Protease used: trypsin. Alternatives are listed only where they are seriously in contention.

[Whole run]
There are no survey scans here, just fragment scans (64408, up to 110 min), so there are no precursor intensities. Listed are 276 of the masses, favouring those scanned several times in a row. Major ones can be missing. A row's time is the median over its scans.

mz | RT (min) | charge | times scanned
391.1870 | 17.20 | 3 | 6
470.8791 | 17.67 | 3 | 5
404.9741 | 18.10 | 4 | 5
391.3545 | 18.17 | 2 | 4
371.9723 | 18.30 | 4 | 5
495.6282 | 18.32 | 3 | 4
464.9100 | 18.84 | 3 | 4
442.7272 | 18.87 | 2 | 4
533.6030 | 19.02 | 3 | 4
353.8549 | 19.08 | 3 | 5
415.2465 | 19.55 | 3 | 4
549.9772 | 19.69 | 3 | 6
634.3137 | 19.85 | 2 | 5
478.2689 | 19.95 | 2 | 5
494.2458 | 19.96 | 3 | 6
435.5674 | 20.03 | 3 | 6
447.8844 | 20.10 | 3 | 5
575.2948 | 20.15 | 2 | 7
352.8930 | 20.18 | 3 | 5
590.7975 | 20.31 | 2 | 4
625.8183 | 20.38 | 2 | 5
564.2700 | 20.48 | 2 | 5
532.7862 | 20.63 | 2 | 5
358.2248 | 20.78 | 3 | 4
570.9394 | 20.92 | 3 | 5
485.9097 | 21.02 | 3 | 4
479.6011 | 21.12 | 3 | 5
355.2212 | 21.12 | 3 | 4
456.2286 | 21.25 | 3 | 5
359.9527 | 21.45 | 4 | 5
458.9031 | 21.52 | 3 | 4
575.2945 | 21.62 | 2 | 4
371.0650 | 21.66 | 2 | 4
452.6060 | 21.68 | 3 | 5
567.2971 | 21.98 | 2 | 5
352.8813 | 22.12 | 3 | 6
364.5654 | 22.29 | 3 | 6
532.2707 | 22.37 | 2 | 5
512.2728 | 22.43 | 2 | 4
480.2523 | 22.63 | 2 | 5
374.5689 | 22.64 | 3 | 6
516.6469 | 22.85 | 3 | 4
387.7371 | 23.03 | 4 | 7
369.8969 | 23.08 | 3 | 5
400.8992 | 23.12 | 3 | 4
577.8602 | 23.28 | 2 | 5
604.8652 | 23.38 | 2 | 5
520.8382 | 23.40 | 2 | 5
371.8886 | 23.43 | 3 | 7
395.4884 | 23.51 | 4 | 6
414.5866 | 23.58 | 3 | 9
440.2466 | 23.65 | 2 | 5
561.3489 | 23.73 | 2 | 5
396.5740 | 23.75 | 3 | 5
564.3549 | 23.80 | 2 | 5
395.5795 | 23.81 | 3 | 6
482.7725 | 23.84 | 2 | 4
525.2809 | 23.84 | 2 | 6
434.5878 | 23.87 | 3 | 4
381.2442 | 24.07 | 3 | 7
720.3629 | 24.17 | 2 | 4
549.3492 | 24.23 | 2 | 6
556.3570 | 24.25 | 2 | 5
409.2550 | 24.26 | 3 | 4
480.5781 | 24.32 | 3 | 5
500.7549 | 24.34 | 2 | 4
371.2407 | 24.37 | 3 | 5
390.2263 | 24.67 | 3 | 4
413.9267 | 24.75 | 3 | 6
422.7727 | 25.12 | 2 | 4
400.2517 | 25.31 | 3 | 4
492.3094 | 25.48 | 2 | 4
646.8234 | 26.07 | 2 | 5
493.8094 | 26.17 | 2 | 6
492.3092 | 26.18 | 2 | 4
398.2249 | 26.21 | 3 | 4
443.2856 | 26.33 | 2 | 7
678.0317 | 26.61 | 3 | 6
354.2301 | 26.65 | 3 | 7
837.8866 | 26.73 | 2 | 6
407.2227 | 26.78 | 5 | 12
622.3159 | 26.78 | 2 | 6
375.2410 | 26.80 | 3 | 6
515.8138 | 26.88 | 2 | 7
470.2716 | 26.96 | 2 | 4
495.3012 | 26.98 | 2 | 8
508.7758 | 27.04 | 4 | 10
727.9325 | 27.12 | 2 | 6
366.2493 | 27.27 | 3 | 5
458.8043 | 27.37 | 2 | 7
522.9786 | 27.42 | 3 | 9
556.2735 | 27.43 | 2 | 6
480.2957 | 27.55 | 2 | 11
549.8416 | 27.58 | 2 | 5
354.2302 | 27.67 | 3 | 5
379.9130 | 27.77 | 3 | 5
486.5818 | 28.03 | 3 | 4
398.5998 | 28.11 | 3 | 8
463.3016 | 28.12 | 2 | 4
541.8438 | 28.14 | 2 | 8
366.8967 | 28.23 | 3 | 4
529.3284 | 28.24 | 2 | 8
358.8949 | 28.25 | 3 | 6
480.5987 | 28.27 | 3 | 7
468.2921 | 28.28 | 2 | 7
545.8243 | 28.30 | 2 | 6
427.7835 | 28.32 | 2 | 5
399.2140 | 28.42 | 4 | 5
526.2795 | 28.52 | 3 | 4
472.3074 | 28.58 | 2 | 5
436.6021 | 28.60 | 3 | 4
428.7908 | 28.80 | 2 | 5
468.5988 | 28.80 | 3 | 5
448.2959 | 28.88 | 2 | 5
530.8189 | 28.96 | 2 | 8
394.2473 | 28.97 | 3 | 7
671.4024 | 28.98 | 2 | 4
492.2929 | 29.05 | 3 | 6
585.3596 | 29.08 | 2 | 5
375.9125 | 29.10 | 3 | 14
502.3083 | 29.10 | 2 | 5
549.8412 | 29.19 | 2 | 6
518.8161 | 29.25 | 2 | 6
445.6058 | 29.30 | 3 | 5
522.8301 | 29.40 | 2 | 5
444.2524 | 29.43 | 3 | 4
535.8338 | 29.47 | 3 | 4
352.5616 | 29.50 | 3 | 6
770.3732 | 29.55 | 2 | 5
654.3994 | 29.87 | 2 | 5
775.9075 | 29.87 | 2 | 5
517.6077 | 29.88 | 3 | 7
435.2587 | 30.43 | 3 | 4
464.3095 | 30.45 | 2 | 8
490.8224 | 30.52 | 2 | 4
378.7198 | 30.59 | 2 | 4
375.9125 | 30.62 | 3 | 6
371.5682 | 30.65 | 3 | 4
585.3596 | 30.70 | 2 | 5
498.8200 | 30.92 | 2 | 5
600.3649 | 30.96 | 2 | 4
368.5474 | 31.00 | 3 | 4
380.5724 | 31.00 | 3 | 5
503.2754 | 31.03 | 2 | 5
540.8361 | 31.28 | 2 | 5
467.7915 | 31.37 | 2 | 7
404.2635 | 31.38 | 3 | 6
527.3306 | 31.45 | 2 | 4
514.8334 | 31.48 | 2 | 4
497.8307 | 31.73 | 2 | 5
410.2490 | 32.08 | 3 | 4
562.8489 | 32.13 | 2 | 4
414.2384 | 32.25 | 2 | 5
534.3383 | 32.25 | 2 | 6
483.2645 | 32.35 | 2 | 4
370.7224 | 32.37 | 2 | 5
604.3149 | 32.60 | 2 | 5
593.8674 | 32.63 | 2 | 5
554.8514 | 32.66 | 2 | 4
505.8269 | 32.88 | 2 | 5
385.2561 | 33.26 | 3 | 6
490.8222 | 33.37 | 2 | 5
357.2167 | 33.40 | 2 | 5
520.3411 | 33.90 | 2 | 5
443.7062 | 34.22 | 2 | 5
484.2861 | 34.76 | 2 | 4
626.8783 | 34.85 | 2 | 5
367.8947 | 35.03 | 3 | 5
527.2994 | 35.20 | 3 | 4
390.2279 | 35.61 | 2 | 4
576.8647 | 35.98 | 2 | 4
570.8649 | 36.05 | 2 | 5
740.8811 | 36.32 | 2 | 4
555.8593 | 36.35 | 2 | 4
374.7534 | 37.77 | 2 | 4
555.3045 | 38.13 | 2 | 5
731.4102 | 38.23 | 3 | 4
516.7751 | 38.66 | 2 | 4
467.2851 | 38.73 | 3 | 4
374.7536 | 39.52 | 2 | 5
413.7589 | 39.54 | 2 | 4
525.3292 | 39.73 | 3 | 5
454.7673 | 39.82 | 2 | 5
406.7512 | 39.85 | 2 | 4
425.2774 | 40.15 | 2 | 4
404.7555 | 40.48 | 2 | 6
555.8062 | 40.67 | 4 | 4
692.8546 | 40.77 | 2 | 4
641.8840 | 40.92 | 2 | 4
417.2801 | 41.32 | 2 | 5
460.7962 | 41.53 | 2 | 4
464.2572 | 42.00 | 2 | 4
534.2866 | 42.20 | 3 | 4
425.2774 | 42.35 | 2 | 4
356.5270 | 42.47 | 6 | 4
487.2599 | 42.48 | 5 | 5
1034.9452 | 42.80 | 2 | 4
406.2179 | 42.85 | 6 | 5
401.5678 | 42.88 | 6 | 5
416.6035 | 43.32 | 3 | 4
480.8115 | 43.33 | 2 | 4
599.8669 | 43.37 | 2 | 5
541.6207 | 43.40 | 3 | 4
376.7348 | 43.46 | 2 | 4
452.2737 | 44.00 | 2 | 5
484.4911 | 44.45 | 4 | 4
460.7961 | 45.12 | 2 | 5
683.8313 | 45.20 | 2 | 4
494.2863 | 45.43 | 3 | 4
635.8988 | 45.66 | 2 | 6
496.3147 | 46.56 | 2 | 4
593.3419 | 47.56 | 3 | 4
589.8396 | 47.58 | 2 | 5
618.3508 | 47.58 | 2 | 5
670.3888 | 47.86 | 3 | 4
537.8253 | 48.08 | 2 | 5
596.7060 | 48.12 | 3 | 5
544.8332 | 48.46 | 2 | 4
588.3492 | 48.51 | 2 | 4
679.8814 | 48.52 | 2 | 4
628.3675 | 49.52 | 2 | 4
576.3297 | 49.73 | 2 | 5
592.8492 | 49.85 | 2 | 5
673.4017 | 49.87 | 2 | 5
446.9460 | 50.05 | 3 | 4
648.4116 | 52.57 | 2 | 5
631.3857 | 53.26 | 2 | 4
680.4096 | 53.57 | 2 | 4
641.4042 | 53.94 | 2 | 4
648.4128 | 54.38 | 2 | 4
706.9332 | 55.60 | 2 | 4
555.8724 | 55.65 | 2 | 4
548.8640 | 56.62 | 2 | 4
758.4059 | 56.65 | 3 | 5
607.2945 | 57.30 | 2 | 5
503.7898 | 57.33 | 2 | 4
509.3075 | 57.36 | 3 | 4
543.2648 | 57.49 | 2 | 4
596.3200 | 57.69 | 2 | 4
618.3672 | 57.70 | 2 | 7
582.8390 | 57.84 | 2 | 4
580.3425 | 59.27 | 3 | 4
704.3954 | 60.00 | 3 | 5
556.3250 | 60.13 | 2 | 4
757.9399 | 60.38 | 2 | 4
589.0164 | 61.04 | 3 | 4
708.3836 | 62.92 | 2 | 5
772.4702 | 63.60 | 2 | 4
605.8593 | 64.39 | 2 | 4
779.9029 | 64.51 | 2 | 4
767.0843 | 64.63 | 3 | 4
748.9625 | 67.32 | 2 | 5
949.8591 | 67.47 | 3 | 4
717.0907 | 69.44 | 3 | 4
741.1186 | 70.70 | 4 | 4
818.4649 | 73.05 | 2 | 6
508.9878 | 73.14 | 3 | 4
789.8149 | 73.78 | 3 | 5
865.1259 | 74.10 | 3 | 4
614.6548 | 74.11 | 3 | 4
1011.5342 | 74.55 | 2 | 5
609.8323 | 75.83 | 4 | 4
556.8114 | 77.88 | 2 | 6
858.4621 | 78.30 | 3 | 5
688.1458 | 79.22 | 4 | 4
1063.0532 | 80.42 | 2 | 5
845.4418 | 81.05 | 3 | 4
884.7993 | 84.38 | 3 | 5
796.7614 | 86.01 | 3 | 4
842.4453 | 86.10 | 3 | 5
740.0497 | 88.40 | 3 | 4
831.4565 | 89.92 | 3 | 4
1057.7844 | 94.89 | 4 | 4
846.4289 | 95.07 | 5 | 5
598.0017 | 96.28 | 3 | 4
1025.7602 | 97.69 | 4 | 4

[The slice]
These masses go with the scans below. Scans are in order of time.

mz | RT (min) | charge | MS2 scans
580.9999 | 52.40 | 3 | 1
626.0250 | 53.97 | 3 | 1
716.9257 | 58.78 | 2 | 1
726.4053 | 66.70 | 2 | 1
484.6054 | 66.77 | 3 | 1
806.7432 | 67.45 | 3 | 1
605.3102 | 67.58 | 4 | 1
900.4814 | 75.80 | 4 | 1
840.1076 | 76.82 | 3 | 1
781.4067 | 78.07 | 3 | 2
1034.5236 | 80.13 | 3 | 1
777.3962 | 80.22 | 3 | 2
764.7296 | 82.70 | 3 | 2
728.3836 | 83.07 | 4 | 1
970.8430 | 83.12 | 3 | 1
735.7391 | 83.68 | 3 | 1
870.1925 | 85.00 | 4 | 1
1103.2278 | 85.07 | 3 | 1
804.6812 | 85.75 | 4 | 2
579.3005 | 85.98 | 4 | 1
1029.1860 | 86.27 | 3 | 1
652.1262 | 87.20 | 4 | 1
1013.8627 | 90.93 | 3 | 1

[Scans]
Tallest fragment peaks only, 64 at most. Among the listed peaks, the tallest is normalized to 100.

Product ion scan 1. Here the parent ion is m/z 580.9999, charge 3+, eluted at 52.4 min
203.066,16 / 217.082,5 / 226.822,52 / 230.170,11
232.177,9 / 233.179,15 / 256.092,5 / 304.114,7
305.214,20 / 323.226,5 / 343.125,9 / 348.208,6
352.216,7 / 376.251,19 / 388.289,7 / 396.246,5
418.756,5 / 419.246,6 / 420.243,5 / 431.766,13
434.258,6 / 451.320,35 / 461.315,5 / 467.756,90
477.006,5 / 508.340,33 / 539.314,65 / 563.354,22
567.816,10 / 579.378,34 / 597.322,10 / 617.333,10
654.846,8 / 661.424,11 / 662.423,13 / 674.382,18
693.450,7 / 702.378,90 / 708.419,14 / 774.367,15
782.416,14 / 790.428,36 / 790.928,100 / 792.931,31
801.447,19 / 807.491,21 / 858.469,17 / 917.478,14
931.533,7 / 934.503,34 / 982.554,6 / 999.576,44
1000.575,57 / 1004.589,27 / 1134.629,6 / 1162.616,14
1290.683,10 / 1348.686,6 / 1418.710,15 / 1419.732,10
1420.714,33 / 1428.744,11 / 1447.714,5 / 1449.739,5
Proposed sequence: (tmtpro)-RWTADVEAGK(tmtpro) (confidence 99%)
Identified fragments: 451.32 -> y1, 508.34 -> y2, 579.38 -> y3, 708.42 -> y4, 807.49 -> y5, 461.32 -> b1, 934.50 -> b5, 467.76 -> b5 2+, 1162.62 -> b7, 617.33 -> b8 2+, 1290.68 -> b9, 917.48 -> b5-NH3, 1134.63 -> a7, 305.21 -> whole tag

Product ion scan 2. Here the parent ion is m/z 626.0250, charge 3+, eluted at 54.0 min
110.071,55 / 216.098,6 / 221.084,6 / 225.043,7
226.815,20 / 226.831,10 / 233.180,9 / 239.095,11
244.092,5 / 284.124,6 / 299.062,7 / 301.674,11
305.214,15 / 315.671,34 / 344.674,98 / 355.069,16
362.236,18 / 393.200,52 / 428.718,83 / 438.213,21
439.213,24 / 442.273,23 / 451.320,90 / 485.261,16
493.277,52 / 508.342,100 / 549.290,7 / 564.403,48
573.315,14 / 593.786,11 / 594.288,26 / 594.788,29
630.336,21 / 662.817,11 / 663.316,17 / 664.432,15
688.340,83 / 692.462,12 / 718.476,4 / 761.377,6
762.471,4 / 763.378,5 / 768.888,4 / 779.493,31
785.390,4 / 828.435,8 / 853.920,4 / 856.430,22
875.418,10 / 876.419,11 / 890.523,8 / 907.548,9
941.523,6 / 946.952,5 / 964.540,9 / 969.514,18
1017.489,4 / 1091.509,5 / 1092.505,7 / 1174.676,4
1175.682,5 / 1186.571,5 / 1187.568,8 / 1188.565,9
Proposed sequence: (tmtpro)-HMDPALQSQLK(tmtpro) (confidence 99%)
Identified fragments: 451.32 -> y1, 564.40 -> y2, 692.46 -> y3, 779.49 -> y4, 907.55 -> y5, 442.27 -> b1, 573.32 -> b2, 688.34 -> b3, 344.67 -> b3 2+, 785.39 -> b4, 393.20 -> b4 2+, 856.43 -> b5, 428.72 -> b5 2+, 969.51 -> b6, 485.26 -> b6 2+, 549.29 -> b7 2+, 762.47 -> y4-NH3, 890.52 -> y5-NH3, 828.44 -> a5, 941.52 -> a6, 216.10 -> internal QS, 284.12 -> internal DPA, 110.07 -> Imm-H, 305.21 -> whole tag
Probably mixed in: (tmtpro)-GMHMNPVDHPLGGGEGVGK(tmtpro) (4+, m/z 625.08): 493.28 -> b2, 508.34 -> y2, 630.34 -> b3, 664.43 -> y4, 761.38 -> b4, 875.42 -> b5, 964.54 -> y8, 1174.68 -> y10, 1186.57 -> b8

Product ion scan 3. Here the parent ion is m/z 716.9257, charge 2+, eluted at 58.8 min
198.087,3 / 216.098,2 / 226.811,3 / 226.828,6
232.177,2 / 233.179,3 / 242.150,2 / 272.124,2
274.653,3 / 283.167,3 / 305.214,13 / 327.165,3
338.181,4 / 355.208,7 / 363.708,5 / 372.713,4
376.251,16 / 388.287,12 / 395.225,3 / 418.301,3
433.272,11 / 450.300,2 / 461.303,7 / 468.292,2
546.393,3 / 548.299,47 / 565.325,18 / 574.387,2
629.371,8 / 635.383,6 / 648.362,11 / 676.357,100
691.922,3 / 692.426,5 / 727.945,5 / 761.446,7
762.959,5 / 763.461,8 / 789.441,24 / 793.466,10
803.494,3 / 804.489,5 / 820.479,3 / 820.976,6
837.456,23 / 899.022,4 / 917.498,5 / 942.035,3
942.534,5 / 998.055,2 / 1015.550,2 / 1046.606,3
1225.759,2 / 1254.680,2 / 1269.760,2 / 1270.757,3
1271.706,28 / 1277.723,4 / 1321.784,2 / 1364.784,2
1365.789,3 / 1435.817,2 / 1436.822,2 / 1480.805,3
Proposed sequence: unassigned

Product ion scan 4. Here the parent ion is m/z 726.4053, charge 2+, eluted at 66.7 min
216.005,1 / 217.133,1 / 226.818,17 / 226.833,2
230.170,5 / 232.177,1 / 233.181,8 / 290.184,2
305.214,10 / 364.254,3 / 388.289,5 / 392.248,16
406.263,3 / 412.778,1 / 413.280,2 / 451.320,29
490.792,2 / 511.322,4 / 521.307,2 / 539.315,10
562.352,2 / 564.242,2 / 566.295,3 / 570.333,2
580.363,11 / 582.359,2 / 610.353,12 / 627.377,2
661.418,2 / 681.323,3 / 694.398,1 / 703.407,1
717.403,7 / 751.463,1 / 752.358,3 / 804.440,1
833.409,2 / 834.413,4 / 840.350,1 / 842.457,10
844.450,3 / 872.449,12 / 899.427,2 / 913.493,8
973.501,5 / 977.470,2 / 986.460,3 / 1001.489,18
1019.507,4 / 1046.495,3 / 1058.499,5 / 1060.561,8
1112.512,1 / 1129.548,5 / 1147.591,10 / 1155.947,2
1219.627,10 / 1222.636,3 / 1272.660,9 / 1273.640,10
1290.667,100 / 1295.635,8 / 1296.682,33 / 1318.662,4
Proposed sequence: (tmtpro)-SFADFEK(tmtpro) (confidence 98%)
Identified fragments: 451.32 -> y1, 580.36 -> y2, 842.46 -> y4, 913.49 -> y5, 1060.56 -> y6, 392.25 -> b1, 539.32 -> b2, 610.35 -> b3, 872.45 -> b5, 1001.49 -> b6, 562.35 -> y2-H2O, 521.31 -> b2-H2O, 364.25 -> a1, 511.32 -> a2, 582.36 -> a3, 844.45 -> a5, 973.50 -> a6, 717.40 -> prec-H2O 2+, 305.21 -> whole tag

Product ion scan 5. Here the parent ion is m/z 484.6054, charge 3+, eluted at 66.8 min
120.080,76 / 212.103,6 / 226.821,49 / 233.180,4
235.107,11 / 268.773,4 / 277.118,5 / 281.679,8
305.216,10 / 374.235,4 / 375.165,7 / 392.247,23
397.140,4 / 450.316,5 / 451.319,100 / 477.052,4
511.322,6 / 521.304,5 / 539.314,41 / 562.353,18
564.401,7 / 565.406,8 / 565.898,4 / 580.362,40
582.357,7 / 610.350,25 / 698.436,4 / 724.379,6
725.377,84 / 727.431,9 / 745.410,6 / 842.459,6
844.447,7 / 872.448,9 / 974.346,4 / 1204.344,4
The same neutral mass as scan 4, at another charge and at about the same time. Shared peaks include scan 4's b1, b2, b3, b5, y1, y2 and y4.
Proposed sequence: (tmtpro)-SFADFEK(tmtpro) (confidence 99%)
Identified fragments: 451.32 -> y1, 580.36 -> y2, 727.43 -> y3, 842.46 -> y4, 392.25 -> b1, 539.31 -> b2, 610.35 -> b3, 725.38 -> b4, 872.45 -> b5, 562.35 -> y2-H2O, 281.68 -> y2-H2O 2+, 521.30 -> b2-H2O, 511.32 -> a2, 582.36 -> a3, 844.45 -> a5, 277.12 -> internal FE, 120.08 -> Imm-F, 305.22 -> whole tag

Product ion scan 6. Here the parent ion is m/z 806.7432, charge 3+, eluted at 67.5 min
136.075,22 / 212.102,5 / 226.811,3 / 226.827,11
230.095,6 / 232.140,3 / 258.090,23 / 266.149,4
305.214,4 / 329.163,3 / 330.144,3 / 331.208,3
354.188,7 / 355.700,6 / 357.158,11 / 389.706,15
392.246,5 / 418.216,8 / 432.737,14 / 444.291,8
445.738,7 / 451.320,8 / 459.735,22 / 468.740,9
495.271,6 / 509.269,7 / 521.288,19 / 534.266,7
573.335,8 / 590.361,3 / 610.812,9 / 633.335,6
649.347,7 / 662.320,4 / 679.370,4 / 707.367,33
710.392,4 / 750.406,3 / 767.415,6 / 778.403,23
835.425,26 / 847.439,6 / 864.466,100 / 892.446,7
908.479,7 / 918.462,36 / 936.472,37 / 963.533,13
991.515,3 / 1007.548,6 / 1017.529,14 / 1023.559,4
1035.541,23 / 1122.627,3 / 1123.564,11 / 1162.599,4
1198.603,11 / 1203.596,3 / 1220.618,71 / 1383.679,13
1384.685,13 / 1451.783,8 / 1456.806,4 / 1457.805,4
Proposed sequence: (tmtpro)-SEWAGTVYPC(cam)VPGHEIVGR (confidence 99%)
Identified fragments: 232.14 -> y2, 331.21 -> y3, 444.29 -> y4, 573.34 -> y5, 710.39 -> y6, 355.70 -> y6 2+, 767.42 -> y7, 864.47 -> y8, 432.74 -> y8 2+, 963.53 -> y9, 1123.56 -> y10, 1220.62 -> y11, 610.81 -> y11 2+, 1383.68 -> y12, 392.25 -> b1, 521.29 -> b2, 707.37 -> b3, 778.40 -> b4, 835.43 -> b5, 936.47 -> b6, 1035.54 -> b7, 1198.60 -> b8, 847.44 -> y8-NH3, 1203.60 -> y11-NH3, 918.46 -> b6-H2O, 1017.53 -> b7-H2O, 679.37 -> a3, 750.41 -> a4, 908.48 -> a6, 1007.55 -> a7, 230.10 -> internal PC(cam)-CO, 258.09 -> internal PC(cam), 357.16 -> internal PC(cam)V, 534.27 -> internal PGHEI, 633.34 -> internal PGHEIV, 136.08 -> Imm-Y, 305.21 -> whole tag, 1384.69 -> y12 iso1

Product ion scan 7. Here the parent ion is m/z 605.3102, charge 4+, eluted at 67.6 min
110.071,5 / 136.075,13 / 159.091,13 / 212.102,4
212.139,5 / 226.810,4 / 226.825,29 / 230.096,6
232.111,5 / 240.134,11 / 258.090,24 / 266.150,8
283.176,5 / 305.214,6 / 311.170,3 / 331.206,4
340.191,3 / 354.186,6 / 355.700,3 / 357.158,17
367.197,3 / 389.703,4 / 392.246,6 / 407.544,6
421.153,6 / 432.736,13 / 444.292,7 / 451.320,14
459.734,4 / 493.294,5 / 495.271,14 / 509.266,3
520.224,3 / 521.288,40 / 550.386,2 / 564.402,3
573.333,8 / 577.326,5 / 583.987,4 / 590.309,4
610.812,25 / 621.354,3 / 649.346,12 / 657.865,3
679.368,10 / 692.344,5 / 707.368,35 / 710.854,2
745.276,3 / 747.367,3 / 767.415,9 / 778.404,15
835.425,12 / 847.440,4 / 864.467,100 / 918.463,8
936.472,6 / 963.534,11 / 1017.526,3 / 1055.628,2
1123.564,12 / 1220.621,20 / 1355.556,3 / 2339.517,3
Same neutral mass as scan 6, in a different charge state and at about the same time. The peaks in common include scan 6's y6 2+, y7, y8, y8 2+, y9, y10, y11 and y11 2+.
Proposed sequence: (tmtpro)-SEWAGTVYPC(cam)VPGHEIVGR (confidence 99%)
Identified fragments: 331.21 -> y3, 444.29 -> y4, 573.33 -> y5, 355.70 -> y6 2+, 767.42 -> y7, 864.47 -> y8, 432.74 -> y8 2+, 963.53 -> y9, 1123.56 -> y10, 1220.62 -> y11, 610.81 -> y11 2+, 407.54 -> y11 3+, 692.34 -> y12 2+, 392.25 -> b1, 521.29 -> b2, 707.37 -> b3, 778.40 -> b4, 835.43 -> b5, 936.47 -> b6, 847.44 -> y8-NH3, 918.46 -> b6-H2O, 1017.53 -> b7-H2O, 493.29 -> a2, 679.37 -> a3, 230.10 -> internal PC(cam)-CO, 258.09 -> internal PC(cam), 357.16 -> internal PC(cam)V, 421.15 -> internal YPC(cam), 520.22 -> internal VYPC(cam), 110.07 -> Imm-H, 136.08 -> Imm-Y, 159.09 -> Imm-W, 305.21 -> whole tag

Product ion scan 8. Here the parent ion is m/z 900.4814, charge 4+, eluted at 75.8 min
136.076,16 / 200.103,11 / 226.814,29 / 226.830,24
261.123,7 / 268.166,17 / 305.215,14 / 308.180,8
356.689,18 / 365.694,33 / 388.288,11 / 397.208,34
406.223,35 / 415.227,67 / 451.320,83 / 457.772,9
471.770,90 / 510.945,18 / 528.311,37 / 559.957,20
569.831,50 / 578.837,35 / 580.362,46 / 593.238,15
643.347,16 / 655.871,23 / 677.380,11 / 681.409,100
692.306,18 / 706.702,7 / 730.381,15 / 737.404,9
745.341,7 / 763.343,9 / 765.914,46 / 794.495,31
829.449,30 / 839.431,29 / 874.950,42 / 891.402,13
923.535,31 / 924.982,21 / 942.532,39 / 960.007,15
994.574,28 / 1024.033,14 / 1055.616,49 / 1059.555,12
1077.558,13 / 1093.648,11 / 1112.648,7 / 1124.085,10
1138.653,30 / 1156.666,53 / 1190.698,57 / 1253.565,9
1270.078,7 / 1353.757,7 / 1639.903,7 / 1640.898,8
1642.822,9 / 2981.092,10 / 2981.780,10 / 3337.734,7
Proposed sequence: (tmtpro)-NSHSVIITPGYGM(ox)AVAQAQYPVAEITEK(tmtpro) (confidence 99%)
Identified fragments: 451.32 -> y1, 580.36 -> y2, 681.41 -> y3, 794.50 -> y4, 923.54 -> y5, 994.57 -> y6, 1093.65 -> y7, 1190.70 -> y8, 1353.76 -> y9, 677.38 -> y9 2+, 643.35 -> b3, 730.38 -> b4, 365.69 -> b4 2+, 829.45 -> b5, 415.23 -> b5 2+, 942.53 -> b6, 471.77 -> b6 2+, 1055.62 -> b7, 528.31 -> b7 2+, 1156.67 -> b8, 578.84 -> b8 2+, 655.87 -> b10 2+, 737.40 -> b11 2+, 765.91 -> b12 2+, 839.43 -> b13 2+, 874.95 -> b14 2+, 960.01 -> b16 2+, 1024.03 -> b17 2+, 1059.56 -> b18 2+, 356.69 -> b4-H2O 2+, 406.22 -> b5-H2O 2+, 1138.65 -> b8-H2O, 569.83 -> b8-H2O 2+, 200.10 -> internal AQ, 261.12 -> internal YP, 268.17 -> internal PVA, 397.21 -> internal PVAE, 593.24 -> internal PGYGM(ox)A, 136.08 -> Imm-Y, 305.22 -> whole tag

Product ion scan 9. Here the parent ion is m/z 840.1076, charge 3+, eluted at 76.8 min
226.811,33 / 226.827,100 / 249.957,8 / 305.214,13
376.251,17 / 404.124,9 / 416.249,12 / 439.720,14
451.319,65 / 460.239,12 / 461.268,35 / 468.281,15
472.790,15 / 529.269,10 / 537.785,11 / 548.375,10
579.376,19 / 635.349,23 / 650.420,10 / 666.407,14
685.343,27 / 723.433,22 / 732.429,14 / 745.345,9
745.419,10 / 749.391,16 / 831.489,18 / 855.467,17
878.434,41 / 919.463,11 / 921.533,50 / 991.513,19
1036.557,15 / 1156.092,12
Proposed sequence: (tmtpro)-AVC(cam)NELTNYLDPTGSQK(tmtpro) (confidence 99%)
Identified fragments: 451.32 -> y1, 579.38 -> y2, 666.41 -> y3, 723.43 -> y4, 921.53 -> y6, 461.27 -> y6 2+, 1036.56 -> y7, 376.25 -> b1, 635.35 -> b3, 749.39 -> b4, 878.43 -> b5, 991.51 -> b6, 404.12 -> internal C(cam)NE, 305.21 -> whole tag

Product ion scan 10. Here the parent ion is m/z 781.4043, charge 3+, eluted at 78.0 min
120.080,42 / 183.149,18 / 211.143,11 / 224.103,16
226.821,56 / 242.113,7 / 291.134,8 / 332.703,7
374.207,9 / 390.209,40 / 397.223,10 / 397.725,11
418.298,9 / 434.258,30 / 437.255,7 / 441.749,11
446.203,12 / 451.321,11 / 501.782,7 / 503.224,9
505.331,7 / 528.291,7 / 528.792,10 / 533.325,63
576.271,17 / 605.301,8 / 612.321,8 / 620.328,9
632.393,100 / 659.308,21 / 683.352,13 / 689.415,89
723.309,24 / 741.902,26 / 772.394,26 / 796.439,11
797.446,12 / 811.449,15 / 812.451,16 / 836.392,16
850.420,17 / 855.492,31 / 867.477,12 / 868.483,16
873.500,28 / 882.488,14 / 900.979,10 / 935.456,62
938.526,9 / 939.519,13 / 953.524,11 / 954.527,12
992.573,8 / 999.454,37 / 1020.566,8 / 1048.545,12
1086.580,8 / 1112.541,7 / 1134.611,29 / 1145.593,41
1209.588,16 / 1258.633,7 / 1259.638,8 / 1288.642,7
Proposed sequence: none found

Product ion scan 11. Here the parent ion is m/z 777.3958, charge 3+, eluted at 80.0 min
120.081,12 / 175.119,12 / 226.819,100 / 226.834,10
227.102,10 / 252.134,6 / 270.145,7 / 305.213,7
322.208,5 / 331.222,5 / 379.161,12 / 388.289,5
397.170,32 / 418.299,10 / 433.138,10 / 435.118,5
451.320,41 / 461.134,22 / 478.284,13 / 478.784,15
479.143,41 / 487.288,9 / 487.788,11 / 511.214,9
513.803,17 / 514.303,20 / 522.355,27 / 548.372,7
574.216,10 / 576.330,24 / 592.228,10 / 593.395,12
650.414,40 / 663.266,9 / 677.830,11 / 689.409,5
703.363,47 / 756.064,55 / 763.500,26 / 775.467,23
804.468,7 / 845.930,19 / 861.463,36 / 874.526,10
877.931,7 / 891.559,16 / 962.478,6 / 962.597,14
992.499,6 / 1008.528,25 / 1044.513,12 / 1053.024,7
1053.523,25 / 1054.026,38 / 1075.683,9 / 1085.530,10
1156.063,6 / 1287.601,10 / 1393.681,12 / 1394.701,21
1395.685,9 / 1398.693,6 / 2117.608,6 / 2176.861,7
Proposed sequence: (tmtpro)-GVDLGDFPVM(ox)TFAEAERR (confidence 90%)
Identified fragments: 175.12 -> y1, 331.22 -> y2, 877.93 -> y15 2+, 576.33 -> b3, 689.41 -> b4, 861.46 -> b6, 1008.53 -> b7, 962.48 -> y8-NH3, 845.93 -> y15-CH4SO 2+, 756.06 -> prec-CH4SO 3+, 120.08 -> Imm-F, 305.21 -> whole tag

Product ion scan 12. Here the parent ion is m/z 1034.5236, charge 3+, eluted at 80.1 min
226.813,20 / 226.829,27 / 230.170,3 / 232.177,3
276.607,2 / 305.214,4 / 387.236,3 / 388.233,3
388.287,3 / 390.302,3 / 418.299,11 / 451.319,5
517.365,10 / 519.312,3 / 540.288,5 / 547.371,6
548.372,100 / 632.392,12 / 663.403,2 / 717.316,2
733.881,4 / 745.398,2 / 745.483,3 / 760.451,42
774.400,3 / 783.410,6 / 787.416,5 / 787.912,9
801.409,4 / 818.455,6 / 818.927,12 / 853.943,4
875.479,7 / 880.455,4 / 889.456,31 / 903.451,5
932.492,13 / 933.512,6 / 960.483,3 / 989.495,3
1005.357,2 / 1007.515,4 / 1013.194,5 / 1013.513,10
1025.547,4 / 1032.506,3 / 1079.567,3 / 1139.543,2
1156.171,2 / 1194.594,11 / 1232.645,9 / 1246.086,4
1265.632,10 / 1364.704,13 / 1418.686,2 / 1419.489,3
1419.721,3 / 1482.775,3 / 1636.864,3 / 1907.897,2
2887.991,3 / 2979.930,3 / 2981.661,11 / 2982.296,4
Proposed sequence: (tmtpro)-LVDEGNFDAVTM(ox)AWGGGSVDPDPK(tmtpro) (confidence 55%) / (tmtpro)-LVDEGNFDAVTMAW(ox)GGGSVDPDPK(tmtpro) (confidence 35%)
The peaks do not settle the modification site.
Identified fragments under the best match: 451.32 -> y1, 548.37 -> y2, 663.40 -> y3, 760.45 -> y4, 875.48 -> y5, 1232.65 -> y10, 418.30 -> b1, 517.37 -> b2, 632.39 -> b3, 818.46 -> b5, 932.49 -> b6, 1079.57 -> b7, 1194.59 -> b8, 1265.63 -> b9, 1364.70 -> b10, 390.30 -> a1, 305.21 -> whole tag

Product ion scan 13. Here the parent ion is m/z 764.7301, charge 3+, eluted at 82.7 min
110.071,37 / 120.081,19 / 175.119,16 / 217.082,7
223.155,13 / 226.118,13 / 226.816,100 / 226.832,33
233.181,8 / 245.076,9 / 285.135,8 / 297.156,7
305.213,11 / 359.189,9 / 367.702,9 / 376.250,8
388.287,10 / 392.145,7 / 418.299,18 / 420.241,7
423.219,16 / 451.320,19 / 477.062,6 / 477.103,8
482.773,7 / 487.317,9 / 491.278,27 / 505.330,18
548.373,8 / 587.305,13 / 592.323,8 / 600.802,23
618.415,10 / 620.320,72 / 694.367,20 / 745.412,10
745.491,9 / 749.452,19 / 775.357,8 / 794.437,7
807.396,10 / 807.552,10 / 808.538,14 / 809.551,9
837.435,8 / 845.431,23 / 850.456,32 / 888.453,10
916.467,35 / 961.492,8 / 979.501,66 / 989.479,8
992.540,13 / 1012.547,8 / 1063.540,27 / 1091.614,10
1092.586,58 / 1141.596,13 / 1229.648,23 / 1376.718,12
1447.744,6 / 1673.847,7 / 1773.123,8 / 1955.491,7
Proposed sequence: (tmtpro)-ADEPQAFHIEGVMFQIR (confidence 99%)
Identified fragments: 175.12 -> y1, 694.37 -> y5, 850.46 -> y7, 979.50 -> y8, 1092.59 -> y9, 1229.65 -> y10, 1376.72 -> y11, 1447.74 -> y12, 376.25 -> b1, 491.28 -> b2, 620.32 -> b3, 845.43 -> b5, 916.47 -> b6, 1063.54 -> b7, 600.80 -> b8 2+, 961.49 -> y8-H2O, 592.32 -> a3, 217.08 -> internal DE-CO, 226.12 -> internal PQ, 245.08 -> internal DE, 285.14 -> internal FH, 297.16 -> internal PQA, 110.07 -> Imm-H, 120.08 -> Imm-F, 305.21 -> whole tag

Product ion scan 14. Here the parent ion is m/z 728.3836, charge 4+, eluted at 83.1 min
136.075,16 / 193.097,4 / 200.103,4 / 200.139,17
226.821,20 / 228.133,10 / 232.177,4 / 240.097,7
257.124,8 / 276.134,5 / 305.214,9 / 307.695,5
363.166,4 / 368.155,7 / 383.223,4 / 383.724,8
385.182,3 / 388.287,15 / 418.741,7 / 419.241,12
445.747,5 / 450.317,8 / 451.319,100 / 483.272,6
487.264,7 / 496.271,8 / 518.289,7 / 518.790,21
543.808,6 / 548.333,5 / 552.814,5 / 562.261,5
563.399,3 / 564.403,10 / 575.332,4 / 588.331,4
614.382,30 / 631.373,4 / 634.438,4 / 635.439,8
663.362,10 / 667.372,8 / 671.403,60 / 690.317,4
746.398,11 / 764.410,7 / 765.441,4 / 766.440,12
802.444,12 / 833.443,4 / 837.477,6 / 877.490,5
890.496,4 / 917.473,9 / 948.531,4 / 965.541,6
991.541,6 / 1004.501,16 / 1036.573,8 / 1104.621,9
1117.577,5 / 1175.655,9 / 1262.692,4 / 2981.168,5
Proposed sequence: NLDDK(tmtpro)TIASFQQQLSDMGYK(tmtpro) (confidence 99%)
Identified fragments: 451.32 -> y1, 614.38 -> y2, 307.70 -> y2 2+, 671.40 -> y3, 802.44 -> y4, 917.47 -> y5, 1004.50 -> y6, 1117.58 -> y7, 228.13 -> b2, 890.50 -> b5, 445.75 -> b5 2+, 991.54 -> b6, 496.27 -> b6 2+, 1104.62 -> b7, 552.81 -> b7 2+, 1175.66 -> b8, 588.33 -> b8 2+, 1262.69 -> b9, 833.44 -> b12 2+, 487.26 -> b6-H2O 2+, 543.81 -> b7-H2O 2+, 200.14 -> a2, 257.12 -> internal QQ, 276.13 -> internal FQ, 363.17 -> internal SFQ, 385.18 -> internal QQQ, 548.33 -> internal DK(tmtpro), 663.36 -> internal DDK(tmtpro), 764.41 -> internal DDK(tmtpro)T, 136.08 -> Imm-Y, 305.21 -> whole tag

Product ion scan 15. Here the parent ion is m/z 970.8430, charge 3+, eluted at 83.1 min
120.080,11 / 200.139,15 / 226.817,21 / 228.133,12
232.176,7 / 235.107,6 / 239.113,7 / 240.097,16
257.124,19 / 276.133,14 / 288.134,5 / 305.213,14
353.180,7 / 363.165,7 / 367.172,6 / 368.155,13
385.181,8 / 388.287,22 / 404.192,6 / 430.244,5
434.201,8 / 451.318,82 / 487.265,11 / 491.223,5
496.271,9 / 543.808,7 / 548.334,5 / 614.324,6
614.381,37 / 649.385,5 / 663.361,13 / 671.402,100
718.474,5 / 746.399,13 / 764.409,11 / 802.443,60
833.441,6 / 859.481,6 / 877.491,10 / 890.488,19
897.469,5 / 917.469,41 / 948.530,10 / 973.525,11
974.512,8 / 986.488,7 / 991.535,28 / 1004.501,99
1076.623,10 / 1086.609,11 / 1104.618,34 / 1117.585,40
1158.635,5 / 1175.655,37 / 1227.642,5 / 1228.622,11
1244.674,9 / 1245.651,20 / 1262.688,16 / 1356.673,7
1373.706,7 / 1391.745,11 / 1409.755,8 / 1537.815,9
Same neutral mass as scan 14, in a different charge state and at about the same time. Recurring here: that scan's b12 2+, y1, y2, y3, y4, y5, y6 and y7.
Proposed sequence: NLDDK(tmtpro)TIASFQQQLSDMGYK(tmtpro) (confidence 99%)
Identified fragments: 451.32 -> y1, 614.38 -> y2, 671.40 -> y3, 802.44 -> y4, 917.47 -> y5, 1004.50 -> y6, 1117.59 -> y7, 1245.65 -> y8, 1373.71 -> y9, 228.13 -> b2, 890.49 -> b5, 991.54 -> b6, 496.27 -> b6 2+, 1104.62 -> b7, 1175.66 -> b8, 1262.69 -> b9, 1409.76 -> b10, 1537.82 -> b11, 833.44 -> b12 2+, 897.47 -> b13 2+, 986.49 -> y6-H2O, 1227.64 -> y8-H2O, 1228.62 -> y8-NH3, 614.32 -> y8-H2O 2+, 1356.67 -> y9-NH3, 973.53 -> b6-H2O, 974.51 -> b6-NH3, 487.27 -> b6-H2O 2+, 1086.61 -> b7-H2O, 543.81 -> b7-H2O 2+, 1158.64 -> b8-NH3, 1244.67 -> b9-H2O, 1391.75 -> b10-H2O, 200.14 -> a2, 1076.62 -> a7, 235.11 -> internal SF, 257.12 -> internal QQ, 276.13 -> internal FQ, 363.17 -> internal SFQ, 385.18 -> internal QQQ, 404.19 -> internal FQQ, 434.20 -> internal ASFQ, 491.22 -> internal SFQQ, 548.33 -> internal DK(tmtpro), 649.39 -> internal DK(tmtpro)T, 663.36 -> internal DDK(tmtpro), 718.47 -> internal K(tmtpro)TIA, 764.41 -> internal DDK(tmtpro)T, 120.08 -> Imm-F, 305.21 -> whole tag

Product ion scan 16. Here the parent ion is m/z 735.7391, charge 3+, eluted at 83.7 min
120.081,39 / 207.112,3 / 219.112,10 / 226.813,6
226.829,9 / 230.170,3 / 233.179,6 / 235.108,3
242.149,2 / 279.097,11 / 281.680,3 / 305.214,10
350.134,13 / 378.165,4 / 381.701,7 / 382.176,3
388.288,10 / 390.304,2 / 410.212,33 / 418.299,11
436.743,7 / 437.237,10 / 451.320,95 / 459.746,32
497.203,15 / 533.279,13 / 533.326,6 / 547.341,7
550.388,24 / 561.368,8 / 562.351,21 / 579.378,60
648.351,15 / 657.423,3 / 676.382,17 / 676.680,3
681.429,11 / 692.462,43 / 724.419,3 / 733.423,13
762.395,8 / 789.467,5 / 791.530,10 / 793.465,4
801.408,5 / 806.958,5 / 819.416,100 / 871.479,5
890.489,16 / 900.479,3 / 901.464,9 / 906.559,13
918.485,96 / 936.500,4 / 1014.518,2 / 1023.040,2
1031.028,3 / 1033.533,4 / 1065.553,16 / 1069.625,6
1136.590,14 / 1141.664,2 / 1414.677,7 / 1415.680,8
Proposed sequence: (tmtpro)-IDDNGVFAYDVLQK(tmtpro) (confidence 99%)
Identified fragments: 451.32 -> y1, 579.38 -> y2, 692.46 -> y3, 791.53 -> y4, 906.56 -> y5, 1069.63 -> y6, 418.30 -> b1, 533.33 -> b2, 648.35 -> b3, 762.40 -> b4, 819.42 -> b5, 918.49 -> b6, 1065.55 -> b7, 1136.59 -> b8, 1414.68 -> b10, 561.37 -> y2-H2O, 562.35 -> y2-NH3, 281.68 -> y2-NH3 2+, 801.41 -> b5-H2O, 900.48 -> b6-H2O, 901.46 -> b6-NH3, 390.30 -> a1, 890.49 -> a6, 207.11 -> internal AY-CO, 219.11 -> internal FA, 235.11 -> internal AY, 242.15 -> internal LQ, 279.10 -> internal YD, 350.13 -> internal AYD, 378.17 -> internal YDV, 382.18 -> internal FAY, 497.20 -> internal FAYD, 120.08 -> Imm-F, 305.21 -> whole tag, 1415.68 -> b10 iso1
Probably mixed in: (tmtpro)-EIELEDK(tmtpro)FENM(ox)GAQMVK(tmtpro) (4+, m/z 735.65): 547.34 -> b2, 550.39 -> y2, 676.38 -> b3, 681.43 -> y3, 789.47 -> b4, 1033.53 -> b6

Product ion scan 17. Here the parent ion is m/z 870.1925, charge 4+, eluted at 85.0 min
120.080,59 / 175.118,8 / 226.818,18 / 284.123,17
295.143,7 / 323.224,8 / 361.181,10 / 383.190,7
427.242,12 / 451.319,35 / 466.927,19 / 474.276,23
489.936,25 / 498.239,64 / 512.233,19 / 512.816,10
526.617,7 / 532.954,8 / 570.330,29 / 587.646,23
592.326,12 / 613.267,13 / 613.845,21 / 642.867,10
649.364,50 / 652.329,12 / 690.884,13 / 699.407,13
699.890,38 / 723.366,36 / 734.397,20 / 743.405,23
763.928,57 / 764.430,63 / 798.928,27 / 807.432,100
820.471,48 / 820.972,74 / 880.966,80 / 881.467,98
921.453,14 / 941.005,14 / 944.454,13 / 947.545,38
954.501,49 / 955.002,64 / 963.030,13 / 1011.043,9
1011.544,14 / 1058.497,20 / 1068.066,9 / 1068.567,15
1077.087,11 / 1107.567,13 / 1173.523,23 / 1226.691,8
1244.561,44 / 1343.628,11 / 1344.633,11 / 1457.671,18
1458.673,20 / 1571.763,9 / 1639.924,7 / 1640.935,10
Proposed sequence: (tmtpro)-TADK(tmtpro)DSATSQFFINVADNAFLDHGQ(deam)R (confidence 95%)
Identified fragments: 175.12 -> y1, 361.18 -> y3, 498.24 -> y4, 613.27 -> y5, 944.45 -> y8, 1058.50 -> y9, 1173.52 -> y10, 1244.56 -> y11, 1343.63 -> y12, 1457.67 -> y13, 592.33 -> b3, 512.82 -> b4 2+, 570.33 -> b5 2+, 1226.69 -> b6, 613.85 -> b6 2+, 649.36 -> b7 2+, 699.89 -> b8 2+, 743.41 -> b9 2+, 807.43 -> b10 2+, 880.97 -> b11 2+, 954.50 -> b12 2+, 1011.04 -> b13 2+, 1068.07 -> b14 2+, 690.88 -> b8-H2O 2+, 734.40 -> b9-H2O 2+, 295.14 -> internal FF, 120.08 -> Imm-F, 881.47 -> b11 2+ iso1, 955.00 -> b12 2+ iso1, 1011.54 -> b13 2+ iso1, 1068.57 -> b14 2+ iso1, 1344.63 -> y12 iso1, 1458.67 -> y13 iso1

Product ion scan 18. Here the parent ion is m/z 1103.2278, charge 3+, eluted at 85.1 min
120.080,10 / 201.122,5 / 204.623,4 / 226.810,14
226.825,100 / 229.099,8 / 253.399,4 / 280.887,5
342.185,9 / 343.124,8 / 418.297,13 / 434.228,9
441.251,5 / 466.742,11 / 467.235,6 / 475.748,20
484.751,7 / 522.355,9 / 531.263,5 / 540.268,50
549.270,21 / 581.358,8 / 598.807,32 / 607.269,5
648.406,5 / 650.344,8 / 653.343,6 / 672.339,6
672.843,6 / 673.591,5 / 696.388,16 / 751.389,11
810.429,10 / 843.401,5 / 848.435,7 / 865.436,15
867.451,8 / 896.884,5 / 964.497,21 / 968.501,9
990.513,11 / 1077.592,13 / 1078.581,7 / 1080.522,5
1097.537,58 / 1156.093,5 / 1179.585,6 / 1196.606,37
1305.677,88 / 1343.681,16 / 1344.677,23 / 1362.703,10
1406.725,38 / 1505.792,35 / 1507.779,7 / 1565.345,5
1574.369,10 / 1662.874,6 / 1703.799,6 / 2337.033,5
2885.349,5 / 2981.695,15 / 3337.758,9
Proposed sequence: (tmtpro)-IYDNGTEVFSESGVVTPMLVNTTSSTVR (confidence 99%)
Identified fragments: 650.34 -> y6, 751.39 -> y7, 865.44 -> y8, 964.50 -> y9, 1077.59 -> y10, 1305.68 -> y12, 653.34 -> y12 2+, 1406.73 -> y13, 1505.79 -> y14, 418.30 -> b1, 581.36 -> b2, 696.39 -> b3, 810.43 -> b4, 867.45 -> b5, 968.50 -> b6, 1097.54 -> b7, 1196.61 -> b8, 1343.68 -> b9, 1703.80 -> b13, 1080.52 -> b7-NH3, 1179.59 -> b8-NH3, 201.12 -> internal VT, 229.10 -> internal PM, 342.19 -> internal PML, 441.25 -> internal PMLV, 120.08 -> Imm-F, 1344.68 -> b9 iso1

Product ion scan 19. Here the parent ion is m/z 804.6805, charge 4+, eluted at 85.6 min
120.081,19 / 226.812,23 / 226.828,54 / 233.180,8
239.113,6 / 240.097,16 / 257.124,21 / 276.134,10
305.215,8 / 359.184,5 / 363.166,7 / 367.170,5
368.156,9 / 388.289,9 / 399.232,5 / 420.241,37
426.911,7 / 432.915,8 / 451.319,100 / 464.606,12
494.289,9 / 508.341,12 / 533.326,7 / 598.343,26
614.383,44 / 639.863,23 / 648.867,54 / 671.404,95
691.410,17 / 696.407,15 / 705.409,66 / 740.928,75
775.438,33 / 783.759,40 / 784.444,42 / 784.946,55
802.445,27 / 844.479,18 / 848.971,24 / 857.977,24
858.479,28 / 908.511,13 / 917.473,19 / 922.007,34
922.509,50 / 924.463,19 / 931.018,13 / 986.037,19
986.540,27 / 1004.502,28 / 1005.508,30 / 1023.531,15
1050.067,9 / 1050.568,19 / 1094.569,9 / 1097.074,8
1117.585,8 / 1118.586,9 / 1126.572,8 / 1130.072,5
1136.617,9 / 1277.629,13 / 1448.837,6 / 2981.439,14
Relative to scan 15, this peptide measures about 305.19 Da heavier. Recurring here: that scan's y1, y2, y3, y4, y5, y6 and y7. Shifted by that mass, divided by the ion's charge: scan 15's b2 to 533.33, b6 2+ to 648.87, b12 2+ to 986.04, b13 2+ to 1050.07.
Proposed sequence: (tmtpro)-N(deam)LDDK(tmtpro)TIASFQQQLSDMGYK(tmtpro) (confidence 99%)
Identified fragments: 451.32 -> y1, 614.38 -> y2, 671.40 -> y3, 802.45 -> y4, 917.47 -> y5, 1004.50 -> y6, 1117.59 -> y7, 420.24 -> b1, 533.33 -> b2, 598.34 -> b5 2+, 648.87 -> b6 2+, 705.41 -> b7 2+, 740.93 -> b8 2+, 784.44 -> b9 2+, 857.98 -> b10 2+, 922.01 -> b11 2+, 986.04 -> b12 2+, 1050.07 -> b13 2+, 639.86 -> b6-H2O 2+, 696.41 -> b7-H2O 2+, 775.44 -> b9-H2O 2+, 848.97 -> b10-H2O 2+, 257.12 -> internal QQ, 276.13 -> internal FQ, 363.17 -> internal SFQ, 120.08 -> Imm-F, 305.22 -> whole tag, 784.95 -> b9 2+ iso1, 858.48 -> b10 2+ iso1, 922.51 -> b11 2+ iso1, 986.54 -> b12 2+ iso1, 1005.51 -> y6 iso1, 1050.57 -> b13 2+ iso1, 1118.59 -> y7 iso1

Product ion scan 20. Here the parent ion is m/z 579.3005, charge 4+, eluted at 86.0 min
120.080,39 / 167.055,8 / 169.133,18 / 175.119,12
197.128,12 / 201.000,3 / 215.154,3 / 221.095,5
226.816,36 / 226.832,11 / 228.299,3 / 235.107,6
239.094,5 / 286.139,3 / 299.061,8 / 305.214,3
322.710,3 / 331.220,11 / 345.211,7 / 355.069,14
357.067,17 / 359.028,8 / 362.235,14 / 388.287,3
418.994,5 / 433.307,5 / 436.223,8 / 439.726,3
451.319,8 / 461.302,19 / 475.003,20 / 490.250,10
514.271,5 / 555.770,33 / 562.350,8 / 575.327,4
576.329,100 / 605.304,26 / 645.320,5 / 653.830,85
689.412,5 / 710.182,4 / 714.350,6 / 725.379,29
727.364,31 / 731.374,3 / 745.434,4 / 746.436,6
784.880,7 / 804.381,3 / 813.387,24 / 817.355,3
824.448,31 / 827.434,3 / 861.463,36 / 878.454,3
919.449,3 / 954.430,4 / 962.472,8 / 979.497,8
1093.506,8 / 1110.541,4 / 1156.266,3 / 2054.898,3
Against scan 11, this peptide measures about 15.99 Da lighter. The peaks in common include scan 11's b3, b4, b6, y1 and y2.
Proposed sequence: (tmtpro)-GVDLGDFPVMTFAEAERR (confidence 99%)
Identified fragments: 175.12 -> y1, 331.22 -> y2, 731.37 -> y6, 878.45 -> y7, 439.73 -> y7 2+, 979.50 -> y8, 490.25 -> y8 2+, 1110.54 -> y9, 555.77 -> y9 2+, 605.30 -> y10 2+, 653.83 -> y11 2+, 436.22 -> y11 3+, 727.36 -> y12 2+, 784.88 -> y13 2+, 813.39 -> y14 2+, 362.24 -> b1, 461.30 -> b2, 576.33 -> b3, 689.41 -> b4, 746.44 -> b5, 861.46 -> b6, 514.27 -> y4-NH3, 714.35 -> y6-NH3, 962.47 -> y8-NH3, 1093.51 -> y9-NH3, 645.32 -> y11-NH3 2+, 804.38 -> y14-H2O 2+, 433.31 -> a2, 169.13 -> internal PV-CO, 197.13 -> internal PV, 286.14 -> internal DLG, 120.08 -> Imm-F, 305.21 -> whole tag

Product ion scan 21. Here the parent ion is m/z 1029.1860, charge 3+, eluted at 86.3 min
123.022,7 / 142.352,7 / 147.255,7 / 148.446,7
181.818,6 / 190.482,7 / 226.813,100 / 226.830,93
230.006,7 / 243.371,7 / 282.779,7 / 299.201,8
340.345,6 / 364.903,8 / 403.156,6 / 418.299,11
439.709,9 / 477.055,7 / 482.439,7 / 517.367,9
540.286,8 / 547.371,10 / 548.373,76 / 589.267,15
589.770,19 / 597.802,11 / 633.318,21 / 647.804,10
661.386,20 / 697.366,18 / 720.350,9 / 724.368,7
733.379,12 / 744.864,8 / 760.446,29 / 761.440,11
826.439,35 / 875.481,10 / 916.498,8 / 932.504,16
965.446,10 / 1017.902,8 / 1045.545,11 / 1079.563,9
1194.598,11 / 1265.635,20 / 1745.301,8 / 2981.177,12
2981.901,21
Proposed sequence: (tmtpro)-LVDEGNFDAVTMAWGGGSVDPDPK(tmtpro) (confidence 90%)
Identified fragments: 548.37 -> y2, 760.45 -> y4, 875.48 -> y5, 418.30 -> b1, 517.37 -> b2, 761.44 -> b4, 932.50 -> b6, 1079.56 -> b7, 1194.60 -> b8, 1265.64 -> b9

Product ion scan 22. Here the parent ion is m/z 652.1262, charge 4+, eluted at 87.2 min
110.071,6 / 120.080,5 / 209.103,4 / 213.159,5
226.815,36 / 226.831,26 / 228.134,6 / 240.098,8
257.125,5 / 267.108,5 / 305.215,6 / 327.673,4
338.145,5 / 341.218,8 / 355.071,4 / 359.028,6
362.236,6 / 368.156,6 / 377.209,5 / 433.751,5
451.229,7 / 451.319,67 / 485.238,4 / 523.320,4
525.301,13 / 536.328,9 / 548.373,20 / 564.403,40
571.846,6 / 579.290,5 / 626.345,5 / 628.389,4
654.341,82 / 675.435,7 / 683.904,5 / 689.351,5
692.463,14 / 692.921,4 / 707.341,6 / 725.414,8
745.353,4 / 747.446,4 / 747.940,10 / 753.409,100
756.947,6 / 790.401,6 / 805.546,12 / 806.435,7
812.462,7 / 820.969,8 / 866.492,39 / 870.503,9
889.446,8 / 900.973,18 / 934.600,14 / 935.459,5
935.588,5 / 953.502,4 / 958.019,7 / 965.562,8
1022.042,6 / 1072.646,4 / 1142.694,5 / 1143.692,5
Proposed sequence: (tmtpro)-GYEVIVEQQIAHELQLK(tmtpro) (confidence 99%)
Identified fragments: 451.32 -> y1, 564.40 -> y2, 692.46 -> y3, 805.55 -> y4, 536.33 -> y6 2+, 1142.69 -> y7, 571.85 -> y7 2+, 628.39 -> y8 2+, 820.97 -> y11 2+, 870.50 -> y12 2+, 362.24 -> b1, 525.30 -> b2, 654.34 -> b3, 753.41 -> b4, 866.49 -> b5, 965.56 -> b6, 900.97 -> b13 2+, 675.44 -> y3-NH3, 683.90 -> y9-NH3 2+, 747.45 -> y10-H2O 2+, 747.94 -> y10-NH3 2+, 812.46 -> y11-NH3 2+, 626.35 -> a3, 725.41 -> a4, 209.10 -> internal AH, 213.16 -> internal VI, 257.13 -> internal QQ, 267.11 -> internal HE, 338.15 -> internal AHE, 451.23 -> internal IAHE, 485.24 -> internal VEQQ, 110.07 -> Imm-H, 305.22 -> whole tag, 1143.69 -> y7 iso1

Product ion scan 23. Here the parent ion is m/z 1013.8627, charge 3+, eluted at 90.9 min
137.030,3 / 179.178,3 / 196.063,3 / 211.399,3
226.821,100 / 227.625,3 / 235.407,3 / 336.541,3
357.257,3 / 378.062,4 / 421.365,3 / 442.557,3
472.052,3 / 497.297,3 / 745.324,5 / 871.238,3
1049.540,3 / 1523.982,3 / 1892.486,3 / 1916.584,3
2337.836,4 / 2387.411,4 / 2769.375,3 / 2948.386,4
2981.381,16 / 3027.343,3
Proposed sequence: no reliable match

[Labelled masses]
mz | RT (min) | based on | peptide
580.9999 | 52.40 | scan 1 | (tmtpro)-RWTADVEAGK(tmtpro)
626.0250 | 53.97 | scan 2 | (tmtpro)-HMDPALQSQLK(tmtpro)
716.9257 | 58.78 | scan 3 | unlabelled
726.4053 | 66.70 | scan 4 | (tmtpro)-SFADFEK(tmtpro)
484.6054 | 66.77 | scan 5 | (tmtpro)-SFADFEK(tmtpro)
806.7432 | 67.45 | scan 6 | (tmtpro)-SEWAGTVYPC(cam)VPGHEIVGR
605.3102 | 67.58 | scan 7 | (tmtpro)-SEWAGTVYPC(cam)VPGHEIVGR
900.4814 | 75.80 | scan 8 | (tmtpro)-NSHSVIITPGYGM(ox)AVAQAQYPVAEITEK(tmtpro)
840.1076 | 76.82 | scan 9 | (tmtpro)-AVC(cam)NELTNYLDPTGSQK(tmtpro)
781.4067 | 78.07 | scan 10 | unlabelled
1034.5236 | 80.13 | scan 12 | (tmtpro)-LVDEGNFDAVTM(ox)AWGGGSVDPDPK(tmtpro) (site uncertain)
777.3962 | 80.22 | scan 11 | (tmtpro)-GVDLGDFPVM(ox)TFAEAERR
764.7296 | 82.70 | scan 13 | (tmtpro)-ADEPQAFHIEGVMFQIR
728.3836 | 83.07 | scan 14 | NLDDK(tmtpro)TIASFQQQLSDMGYK(tmtpro)
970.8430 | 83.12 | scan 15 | NLDDK(tmtpro)TIASFQQQLSDMGYK(tmtpro)
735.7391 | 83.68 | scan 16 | (tmtpro)-IDDNGVFAYDVLQK(tmtpro)
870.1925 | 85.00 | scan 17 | (tmtpro)-TADK(tmtpro)DSATSQFFINVADNAFLDHGQ(deam)R
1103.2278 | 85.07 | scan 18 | (tmtpro)-IYDNGTEVFSESGVVTPMLVNTTSSTVR
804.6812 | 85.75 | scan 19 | (tmtpro)-N(deam)LDDK(tmtpro)TIASFQQQLSDMGYK(tmtpro)
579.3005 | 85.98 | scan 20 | (tmtpro)-GVDLGDFPVMTFAEAERR
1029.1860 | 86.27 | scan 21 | (tmtpro)-LVDEGNFDAVTMAWGGGSVDPDPK(tmtpro)
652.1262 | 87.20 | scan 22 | (tmtpro)-GYEVIVEQQIAHELQLK(tmtpro)
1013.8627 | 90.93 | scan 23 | unlabelled